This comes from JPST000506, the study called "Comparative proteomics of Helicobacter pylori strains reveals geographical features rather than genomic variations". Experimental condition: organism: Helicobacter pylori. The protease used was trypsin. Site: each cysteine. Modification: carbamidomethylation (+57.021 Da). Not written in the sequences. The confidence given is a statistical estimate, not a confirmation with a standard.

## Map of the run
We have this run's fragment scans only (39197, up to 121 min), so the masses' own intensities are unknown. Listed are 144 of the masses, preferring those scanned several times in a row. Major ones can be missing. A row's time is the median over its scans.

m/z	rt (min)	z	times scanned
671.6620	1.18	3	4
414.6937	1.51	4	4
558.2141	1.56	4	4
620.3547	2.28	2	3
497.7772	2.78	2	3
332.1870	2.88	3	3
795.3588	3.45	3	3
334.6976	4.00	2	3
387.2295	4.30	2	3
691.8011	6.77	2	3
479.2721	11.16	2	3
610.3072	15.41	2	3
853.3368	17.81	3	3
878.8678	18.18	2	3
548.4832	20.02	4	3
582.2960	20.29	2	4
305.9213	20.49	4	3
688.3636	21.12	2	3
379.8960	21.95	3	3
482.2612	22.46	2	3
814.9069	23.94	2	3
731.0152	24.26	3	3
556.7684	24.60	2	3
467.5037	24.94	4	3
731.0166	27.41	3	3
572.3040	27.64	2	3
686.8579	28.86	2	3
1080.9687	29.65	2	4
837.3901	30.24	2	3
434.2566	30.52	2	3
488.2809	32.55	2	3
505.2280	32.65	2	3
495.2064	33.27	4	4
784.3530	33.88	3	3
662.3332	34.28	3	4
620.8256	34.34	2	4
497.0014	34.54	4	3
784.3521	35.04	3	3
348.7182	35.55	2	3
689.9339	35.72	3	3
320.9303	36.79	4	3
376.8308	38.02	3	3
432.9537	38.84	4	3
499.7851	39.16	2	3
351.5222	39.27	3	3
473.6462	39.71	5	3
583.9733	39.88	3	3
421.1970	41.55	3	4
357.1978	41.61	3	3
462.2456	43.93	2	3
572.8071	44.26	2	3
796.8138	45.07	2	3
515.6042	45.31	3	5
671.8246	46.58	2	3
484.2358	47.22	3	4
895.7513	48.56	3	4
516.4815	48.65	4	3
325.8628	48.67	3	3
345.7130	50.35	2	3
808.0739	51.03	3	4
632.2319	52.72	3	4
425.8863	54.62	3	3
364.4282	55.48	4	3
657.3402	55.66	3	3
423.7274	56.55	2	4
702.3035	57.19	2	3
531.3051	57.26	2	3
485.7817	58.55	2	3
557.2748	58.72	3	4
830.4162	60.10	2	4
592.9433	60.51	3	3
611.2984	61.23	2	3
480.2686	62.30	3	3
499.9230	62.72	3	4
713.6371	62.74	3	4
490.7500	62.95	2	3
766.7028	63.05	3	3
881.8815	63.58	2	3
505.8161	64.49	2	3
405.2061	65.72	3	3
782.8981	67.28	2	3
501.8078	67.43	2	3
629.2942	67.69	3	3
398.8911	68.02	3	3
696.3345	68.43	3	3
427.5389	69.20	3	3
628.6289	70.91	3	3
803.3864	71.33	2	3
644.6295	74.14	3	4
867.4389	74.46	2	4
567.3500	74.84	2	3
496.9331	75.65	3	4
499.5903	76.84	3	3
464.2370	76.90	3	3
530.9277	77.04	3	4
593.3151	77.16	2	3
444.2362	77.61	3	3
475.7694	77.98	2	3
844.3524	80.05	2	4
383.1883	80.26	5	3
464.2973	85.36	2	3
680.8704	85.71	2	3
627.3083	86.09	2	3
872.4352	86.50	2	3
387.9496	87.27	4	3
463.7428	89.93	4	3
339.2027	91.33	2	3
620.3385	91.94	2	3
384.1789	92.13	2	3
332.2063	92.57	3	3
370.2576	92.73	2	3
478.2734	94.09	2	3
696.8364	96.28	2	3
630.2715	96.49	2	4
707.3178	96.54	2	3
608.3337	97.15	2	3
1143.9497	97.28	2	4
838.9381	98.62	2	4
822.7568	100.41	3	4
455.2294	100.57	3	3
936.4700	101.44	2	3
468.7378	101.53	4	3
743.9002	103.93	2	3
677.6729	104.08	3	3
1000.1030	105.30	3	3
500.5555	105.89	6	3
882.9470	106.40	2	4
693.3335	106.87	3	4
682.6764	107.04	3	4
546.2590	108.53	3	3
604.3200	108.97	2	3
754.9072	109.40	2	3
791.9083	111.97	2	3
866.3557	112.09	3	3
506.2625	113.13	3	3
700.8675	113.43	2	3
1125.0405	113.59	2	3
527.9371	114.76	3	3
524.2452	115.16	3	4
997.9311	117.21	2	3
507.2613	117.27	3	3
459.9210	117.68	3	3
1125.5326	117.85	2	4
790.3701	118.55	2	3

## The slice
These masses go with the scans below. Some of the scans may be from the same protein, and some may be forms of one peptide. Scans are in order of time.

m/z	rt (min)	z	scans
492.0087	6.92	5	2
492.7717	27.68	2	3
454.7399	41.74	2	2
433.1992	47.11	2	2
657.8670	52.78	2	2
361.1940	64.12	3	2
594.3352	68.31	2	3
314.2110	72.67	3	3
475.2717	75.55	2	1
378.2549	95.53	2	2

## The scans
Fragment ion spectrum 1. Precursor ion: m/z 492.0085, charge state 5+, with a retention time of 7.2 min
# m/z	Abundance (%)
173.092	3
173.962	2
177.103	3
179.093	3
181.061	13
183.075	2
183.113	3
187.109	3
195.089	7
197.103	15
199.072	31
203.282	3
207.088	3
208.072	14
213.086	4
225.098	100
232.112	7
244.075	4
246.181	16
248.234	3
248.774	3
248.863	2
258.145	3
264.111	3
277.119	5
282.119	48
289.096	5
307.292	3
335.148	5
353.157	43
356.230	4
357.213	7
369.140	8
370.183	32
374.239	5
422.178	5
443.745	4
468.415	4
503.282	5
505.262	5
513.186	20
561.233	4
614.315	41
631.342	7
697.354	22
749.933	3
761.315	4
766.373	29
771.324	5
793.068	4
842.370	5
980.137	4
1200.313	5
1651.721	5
Interpretation: no reliable match

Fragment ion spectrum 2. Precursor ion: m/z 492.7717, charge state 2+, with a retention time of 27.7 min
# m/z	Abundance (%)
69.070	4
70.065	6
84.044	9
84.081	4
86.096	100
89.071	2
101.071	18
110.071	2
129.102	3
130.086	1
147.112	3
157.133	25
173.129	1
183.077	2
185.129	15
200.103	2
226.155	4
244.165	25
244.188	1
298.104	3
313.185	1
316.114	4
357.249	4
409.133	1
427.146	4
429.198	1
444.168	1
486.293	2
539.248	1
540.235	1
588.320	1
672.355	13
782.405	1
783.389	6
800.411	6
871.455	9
Interpretation: IAQGEELPK
Confidence: 0.99
Protein: Biotin carboxylase (AA977_04950, A0A1A9HET4)
Ions assigned: {"imm(P)": 70.065, "imm(E-H2O)": 84.044, "imm(K-NH3)": 84.081, "imm(L/I)": 86.096, "imm(Q)": 101.071, "y1-H2O": 129.102, "y1-NH3": 130.086, "y1": 147.112, "a2": 157.133, "b2": 185.129, "internal AQ": 200.103, "y2-H2O": 226.155, "y2": 244.165, "internal GEE-H2O": 298.104, "b3": 313.185, "internal GEE": 316.114, "y3": 357.249, "internal GEEL": 429.198, "y4": 486.293, "y6": 672.355, "y7-H2O": 782.405, "y7-NH3": 783.389, "y7": 800.411, "y8": 871.455}

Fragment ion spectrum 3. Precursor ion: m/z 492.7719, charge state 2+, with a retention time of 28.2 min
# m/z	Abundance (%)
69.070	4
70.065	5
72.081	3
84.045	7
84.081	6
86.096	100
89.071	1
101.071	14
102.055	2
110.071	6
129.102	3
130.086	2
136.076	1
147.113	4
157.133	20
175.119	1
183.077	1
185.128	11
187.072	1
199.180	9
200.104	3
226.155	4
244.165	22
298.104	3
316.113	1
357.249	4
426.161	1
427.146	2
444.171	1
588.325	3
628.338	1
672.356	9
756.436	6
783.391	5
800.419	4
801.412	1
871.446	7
The same precursor as scan 2. Recurring here: that scan's b2, y1, y2, y3, y6, y7 and y8.
Interpretation: IAQGEELPK
Confidence: 0.99
Protein: Biotin carboxylase (AA977_04950, A0A1A9HET4)
Ions assigned: {"imm(P)": 70.065, "imm(E-H2O)": 84.045, "imm(K-NH3)": 84.081, "imm(L/I)": 86.096, "imm(Q)": 101.071, "imm(E)": 102.055, "y1-H2O": 129.102, "y1-NH3": 130.086, "y1": 147.113, "a2": 157.133, "b2": 185.128, "internal GE": 187.072, "internal AQ": 200.104, "y2-H2O": 226.155, "y2": 244.165, "internal GEE-H2O": 298.104, "internal GEE": 316.113, "y3": 357.249, "internal QGEE": 444.171, "y6": 672.356, "y7-NH3": 783.391, "y7": 800.419, "y8": 871.446}

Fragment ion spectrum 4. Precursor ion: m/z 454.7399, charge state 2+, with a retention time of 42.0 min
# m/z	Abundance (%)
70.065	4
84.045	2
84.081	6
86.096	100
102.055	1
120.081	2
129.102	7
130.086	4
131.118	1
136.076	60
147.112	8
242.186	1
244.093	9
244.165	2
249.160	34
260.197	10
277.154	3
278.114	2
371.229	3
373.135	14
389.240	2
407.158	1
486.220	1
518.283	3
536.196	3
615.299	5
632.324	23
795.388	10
Interpretation: LYNEELK
Confidence: 0.99
Protein: Trigger factor (tig, P56420)
Ions assigned: {"imm(E-H2O)": 84.045, "imm(K-NH3)": 84.081, "imm(L/I)": 86.096, "imm(E)": 102.055, "y1-H2O": 129.102, "y1-NH3": 130.086, "imm(Y)": 136.076, "y1": 147.112, "y2-H2O": 242.186, "internal NE": 244.093, "a2": 249.160, "y2": 260.197, "b2": 277.154, "internal YN": 278.114, "y3-H2O": 371.229, "internal NEE": 373.135, "y3": 389.240, "internal YNE": 407.158, "internal NEEL": 486.220, "y4": 518.283, "internal YNEE": 536.196, "y5-NH3": 615.299, "y5": 632.324, "y6": 795.388}

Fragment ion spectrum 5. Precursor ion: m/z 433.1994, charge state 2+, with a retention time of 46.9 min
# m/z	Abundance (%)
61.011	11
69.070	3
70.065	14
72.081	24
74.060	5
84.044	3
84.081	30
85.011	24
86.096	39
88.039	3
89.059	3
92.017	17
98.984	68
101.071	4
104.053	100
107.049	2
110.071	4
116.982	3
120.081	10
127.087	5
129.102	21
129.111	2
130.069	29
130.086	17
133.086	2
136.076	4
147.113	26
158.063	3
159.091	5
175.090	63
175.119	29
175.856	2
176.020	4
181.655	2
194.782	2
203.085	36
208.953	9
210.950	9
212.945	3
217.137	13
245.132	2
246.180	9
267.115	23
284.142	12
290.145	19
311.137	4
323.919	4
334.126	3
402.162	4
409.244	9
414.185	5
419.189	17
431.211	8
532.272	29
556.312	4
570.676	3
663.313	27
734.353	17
Interpretation: MAMIEDR
Confidence: 0.99
Protein: Trigger factor (tig, P56420)
Ions assigned: {"imm(E-H2O)": 84.044, "imm(L/I)": 86.096, "imm(D)": 88.039, "imm(M)": 104.053, "a2": 175.090, "y1": 175.119, "b2": 203.085, "internal MI-CO": 217.137, "internal MI": 245.132, "y2": 290.145, "b3": 334.126, "y3-NH3": 402.162, "y3": 419.189, "y4": 532.272, "y5": 663.313, "y6": 734.353}

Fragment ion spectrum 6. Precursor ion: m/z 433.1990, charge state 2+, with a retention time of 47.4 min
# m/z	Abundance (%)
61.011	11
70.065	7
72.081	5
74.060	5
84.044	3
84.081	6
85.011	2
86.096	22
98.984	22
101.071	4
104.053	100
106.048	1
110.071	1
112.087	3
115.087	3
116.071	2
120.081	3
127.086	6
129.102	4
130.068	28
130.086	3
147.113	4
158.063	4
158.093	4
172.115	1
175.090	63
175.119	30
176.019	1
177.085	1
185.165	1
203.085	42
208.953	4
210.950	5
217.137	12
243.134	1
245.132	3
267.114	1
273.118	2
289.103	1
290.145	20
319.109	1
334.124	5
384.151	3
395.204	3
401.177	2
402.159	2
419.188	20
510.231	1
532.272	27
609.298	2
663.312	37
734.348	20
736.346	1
Same precursor as scan 5. Recurring here: that scan's b2, b3, y1, y2, y3, y4, y5 and y6.
Interpretation: MAMIEDR
Confidence: 0.99
Protein: Trigger factor (tig, P56420)
Ions assigned: {"imm(E-H2O)": 84.044, "imm(L/I)": 86.096, "imm(M)": 104.053, "imm(R-NH3)": 112.087, "y1-NH3": 158.093, "a2": 175.090, "y1": 175.119, "b2": 203.085, "internal MI-CO": 217.137, "internal IE": 243.134, "internal MI": 245.132, "y2-NH3": 273.118, "y2": 290.145, "b3": 334.124, "y3-H2O": 401.177, "y3-NH3": 402.159, "y3": 419.188, "y4": 532.272, "y5": 663.312, "y6": 734.348}

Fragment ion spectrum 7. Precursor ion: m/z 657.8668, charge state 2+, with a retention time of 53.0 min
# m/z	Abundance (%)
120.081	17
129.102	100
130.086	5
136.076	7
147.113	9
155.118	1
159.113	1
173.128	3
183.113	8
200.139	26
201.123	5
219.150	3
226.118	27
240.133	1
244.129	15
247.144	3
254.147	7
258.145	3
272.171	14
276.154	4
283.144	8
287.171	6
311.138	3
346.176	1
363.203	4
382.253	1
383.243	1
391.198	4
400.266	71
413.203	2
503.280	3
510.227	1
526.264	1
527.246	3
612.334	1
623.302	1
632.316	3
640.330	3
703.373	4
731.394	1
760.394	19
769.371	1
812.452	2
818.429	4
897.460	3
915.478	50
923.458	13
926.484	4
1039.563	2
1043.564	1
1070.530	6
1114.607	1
Interpretation: LSAKPSVENLEK
Confidence: 0.99
Protein: a variant or close relative of Trigger factor (tig, P56420)
Ions assigned: {"y1-H2O": 129.102, "y1-NH3": 130.086, "y1": 147.113, "a2": 173.128, "b2-H2O": 183.113, "b2": 201.123, "b3-H2O": 254.147, "y2-H2O": 258.145, "y2": 276.154, "internal SAK": 287.171, "internal PSVE": 413.203, "y4": 503.280, "internal PSVEN": 527.246, "y5": 632.316, "internal PSVENL": 640.330, "y6": 731.394, "b8": 812.452, "y7": 818.429, "y8-H2O": 897.460, "y8": 915.478, "b9": 926.484, "b10": 1039.563, "y9": 1043.564, "y10": 1114.607}
Further peaks fit a co-eluting peptide: GSVFYGSTDPRK, 2+, precursor 657.33. Ions: b3 244.129, b4 391.198, y3 400.266, y6 703.373, y7 760.394, y8 923.458, y9 1070.530

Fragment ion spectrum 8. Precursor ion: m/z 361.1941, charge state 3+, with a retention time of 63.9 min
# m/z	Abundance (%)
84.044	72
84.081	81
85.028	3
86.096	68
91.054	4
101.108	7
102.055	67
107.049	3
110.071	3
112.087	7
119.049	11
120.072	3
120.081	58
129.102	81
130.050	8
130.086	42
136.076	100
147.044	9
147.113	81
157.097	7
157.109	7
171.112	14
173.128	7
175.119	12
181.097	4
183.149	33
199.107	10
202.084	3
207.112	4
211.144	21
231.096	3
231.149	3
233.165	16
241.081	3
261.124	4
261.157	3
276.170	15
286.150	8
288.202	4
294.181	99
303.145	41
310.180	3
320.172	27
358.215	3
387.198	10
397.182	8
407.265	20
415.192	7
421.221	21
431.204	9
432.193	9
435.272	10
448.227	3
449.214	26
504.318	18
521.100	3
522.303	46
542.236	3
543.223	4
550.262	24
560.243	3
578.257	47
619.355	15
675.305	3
Interpretation: YREEPIFK
Confidence: 0.99
Protein: YhcH/YjgK/YiaL family protein (RGC63_04500, A0AAW9KQ81)
Ions assigned: {"imm(E-H2O)": 84.044, "imm(K-NH3)": 84.081, "imm(L/I)": 86.096, "imm(K)": 101.108, "imm(E)": 102.055, "imm(R-NH3)": 112.087, "imm(F)": 120.081, "y1-H2O": 129.102, "y1-NH3": 130.086, "imm(Y)": 136.076, "y1": 147.113, "internal PI-CO": 183.149, "internal PI": 211.144, "internal IF-CO": 233.165, "internal IF": 261.157, "y2-H2O": 276.170, "internal RE": 286.150, "y2": 294.181, "b2-NH3": 303.145, "b2": 320.172, "internal PIF": 358.215, "internal REE-H2O": 397.182, "y3": 407.265, "internal REE": 415.192, "a3": 421.221, "b3-H2O": 431.204, "b3": 449.214, "y4": 504.318, "a4": 550.262, "b4-H2O": 560.243, "b4": 578.257, "b5": 675.305}

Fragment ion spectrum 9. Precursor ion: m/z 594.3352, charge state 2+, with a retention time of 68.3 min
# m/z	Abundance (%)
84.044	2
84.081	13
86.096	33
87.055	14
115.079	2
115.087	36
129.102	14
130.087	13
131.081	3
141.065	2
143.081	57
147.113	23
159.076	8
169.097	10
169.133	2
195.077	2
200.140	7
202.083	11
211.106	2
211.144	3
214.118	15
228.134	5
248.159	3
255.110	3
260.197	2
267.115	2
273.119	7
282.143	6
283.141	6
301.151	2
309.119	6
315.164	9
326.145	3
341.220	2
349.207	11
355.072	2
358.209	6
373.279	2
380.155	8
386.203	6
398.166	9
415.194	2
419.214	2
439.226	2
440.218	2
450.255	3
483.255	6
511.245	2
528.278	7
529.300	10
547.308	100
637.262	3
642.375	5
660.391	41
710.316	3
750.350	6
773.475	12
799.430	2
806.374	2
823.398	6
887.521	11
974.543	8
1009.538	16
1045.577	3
Interpretation: AAASNIIPTTTK
Confidence: 0.99
Protein: Glyceraldehyde-3-phosphate dehydrogenase (gapA, P55971)
Ions assigned: {"imm(K-NH3)": 84.081, "imm(L/I)": 86.096, "imm(N)": 87.055, "a2": 115.087, "y1-H2O": 129.102, "y1-NH3": 130.087, "internal AS-CO": 131.081, "internal AS-H2O": 141.065, "b2": 143.081, "y1": 147.113, "internal AS": 159.076, "internal NI-CO": 200.140, "internal SN": 202.083, "internal IP": 211.144, "b3": 214.118, "internal NI": 228.134, "y2": 248.159, "internal ASN-H2O": 255.110, "internal ASN": 273.119, "b4-H2O": 283.141, "b4": 301.151, "internal SNI": 315.164, "internal NII": 341.220, "y3": 349.207, "internal ASNI": 386.203, "b5-NH3": 398.166, "b5": 415.194, "y4": 450.255, "b6-NH3": 511.245, "b6": 528.278, "y5-H2O": 529.300, "y5": 547.308, "y6-H2O": 642.375, "y6": 660.391, "y7": 773.475, "y8": 887.521, "y9": 974.543}

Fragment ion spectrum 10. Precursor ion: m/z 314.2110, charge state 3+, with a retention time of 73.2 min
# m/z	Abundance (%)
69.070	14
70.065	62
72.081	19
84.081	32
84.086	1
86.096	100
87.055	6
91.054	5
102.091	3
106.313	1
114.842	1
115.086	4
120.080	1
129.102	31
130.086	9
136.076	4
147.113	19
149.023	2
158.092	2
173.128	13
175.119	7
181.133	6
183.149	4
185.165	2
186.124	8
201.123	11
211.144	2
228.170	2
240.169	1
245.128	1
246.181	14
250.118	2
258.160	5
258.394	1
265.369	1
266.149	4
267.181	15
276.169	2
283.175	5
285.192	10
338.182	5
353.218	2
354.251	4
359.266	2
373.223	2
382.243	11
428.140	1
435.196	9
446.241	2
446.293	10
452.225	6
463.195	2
Interpretation: GKVPLSLVK
Confidence: 0.50
Lower-ranked matches: GKVPISLVK (prob. 0.50)
The sequence fits with Ile and with Leu.
Protein: Trigger factor (tig, P56420)
Ions assigned (first sequence): {"imm(P)": 70.065, "imm(V)": 72.081, "imm(K-NH3)": 84.081, "imm(L/I)": 86.096, "y1-H2O": 129.102, "y1-NH3": 130.086, "y1": 147.113, "internal LS-CO": 173.128, "internal PL-CO": 183.149, "b2": 186.124, "internal LS": 201.123, "internal PL": 211.144, "y2-H2O": 228.170, "y2": 246.181, "b3-H2O": 267.181, "b3": 285.192, "a4": 354.251, "y3": 359.266, "b4": 382.243, "y4": 446.293}

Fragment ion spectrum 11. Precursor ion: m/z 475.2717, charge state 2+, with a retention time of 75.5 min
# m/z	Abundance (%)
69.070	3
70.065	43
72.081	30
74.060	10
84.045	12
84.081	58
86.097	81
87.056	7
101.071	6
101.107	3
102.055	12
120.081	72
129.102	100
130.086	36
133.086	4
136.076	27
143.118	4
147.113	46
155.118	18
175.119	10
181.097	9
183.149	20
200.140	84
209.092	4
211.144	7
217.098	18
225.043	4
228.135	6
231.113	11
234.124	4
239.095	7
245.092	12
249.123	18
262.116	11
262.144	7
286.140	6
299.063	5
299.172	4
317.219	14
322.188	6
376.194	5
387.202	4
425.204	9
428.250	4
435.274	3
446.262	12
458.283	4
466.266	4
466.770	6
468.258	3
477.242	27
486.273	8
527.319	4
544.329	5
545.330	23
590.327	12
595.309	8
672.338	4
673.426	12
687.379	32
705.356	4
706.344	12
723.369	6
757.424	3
Interpretation: EFKVEGIK
Confidence: 0.95
Protein: Biotin carboxylase (AA977_04950, A0A1A9HET4)
Ions assigned: {"imm(V)": 72.081, "imm(E-H2O)": 84.045, "imm(K-NH3)": 84.081, "imm(L/I)": 86.097, "imm(K)": 101.107, "a1": 102.055, "imm(F)": 120.081, "y1-H2O": 129.102, "y1-NH3": 130.086, "y1": 147.113, "a2": 249.123, "internal VEG": 286.140, "y3": 317.219, "b3-H2O": 387.202, "y4-H2O": 428.250, "y4": 446.262, "p-H2O++": 466.266, "b4-H2O": 486.273, "y5-H2O": 527.319, "y5": 545.330, "b6-H2O": 672.338, "y6": 673.426}

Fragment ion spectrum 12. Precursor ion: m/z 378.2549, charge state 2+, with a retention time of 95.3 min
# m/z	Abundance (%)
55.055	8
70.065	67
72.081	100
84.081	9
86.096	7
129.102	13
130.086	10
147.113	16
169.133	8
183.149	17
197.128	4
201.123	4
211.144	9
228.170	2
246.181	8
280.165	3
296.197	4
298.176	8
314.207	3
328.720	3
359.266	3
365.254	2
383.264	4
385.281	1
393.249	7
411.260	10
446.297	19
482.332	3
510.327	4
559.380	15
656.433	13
Interpretation: VPLSLVK
Confidence: 0.50
Lower-ranked matches: VPISLVK (prob. 0.50)
The sequence fits with Ile and with Leu.
Protein: Trigger factor (tig, P56420)
Ions assigned (first sequence): {"imm(P)": 70.065, "imm(V)": 72.081, "imm(K-NH3)": 84.081, "imm(L/I)": 86.096, "y1-H2O": 129.102, "y1-NH3": 130.086, "y1": 147.113, "a2": 169.133, "internal PL-CO": 183.149, "b2": 197.128, "internal LS": 201.123, "internal PL": 211.144, "y2-H2O": 228.170, "y2": 246.181, "internal PLS-H2O": 280.165, "internal LSL-H2O": 296.197, "internal PLS": 298.176, "internal LSL": 314.207, "y6++": 328.720, "y3": 359.266, "internal PLSL": 411.260, "y4": 446.297, "a5": 482.332, "b5": 510.327, "y5": 559.380, "y6": 656.433}

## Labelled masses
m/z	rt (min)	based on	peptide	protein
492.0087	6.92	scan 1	no label	-
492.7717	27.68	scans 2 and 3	IAQGEELPK	Biotin carboxylase (A0A1A9HET4)
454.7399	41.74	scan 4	LYNEELK	tig
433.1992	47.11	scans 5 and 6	MAMIEDR	tig
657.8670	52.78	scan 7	LSAKPSVENLEK	a variant or close relative of tig
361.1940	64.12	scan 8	YREEPIFK	YhcH/YjgK/YiaL family protein (A0AAW9KQ81)
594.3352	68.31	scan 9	AAASNIIPTTTK	gapA
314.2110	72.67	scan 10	GKVPLSLVK (I or L uncertain)	tig
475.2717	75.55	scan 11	EFKVEGIK	Biotin carboxylase (A0A1A9HET4)
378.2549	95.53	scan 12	VPLSLVK (I or L uncertain)	tig

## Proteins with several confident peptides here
- Scans 2, 3 and 11: 2 peptides of Biotin carboxylase (AA977_04950, A0A1A9HET4). These scans cover residues 327-335 and 419-426 of its 455 residues.
- Scans 4, 5, 6, 7, 10 and 12: 5 peptides of Trigger factor (tig, P56420) or of its close relatives.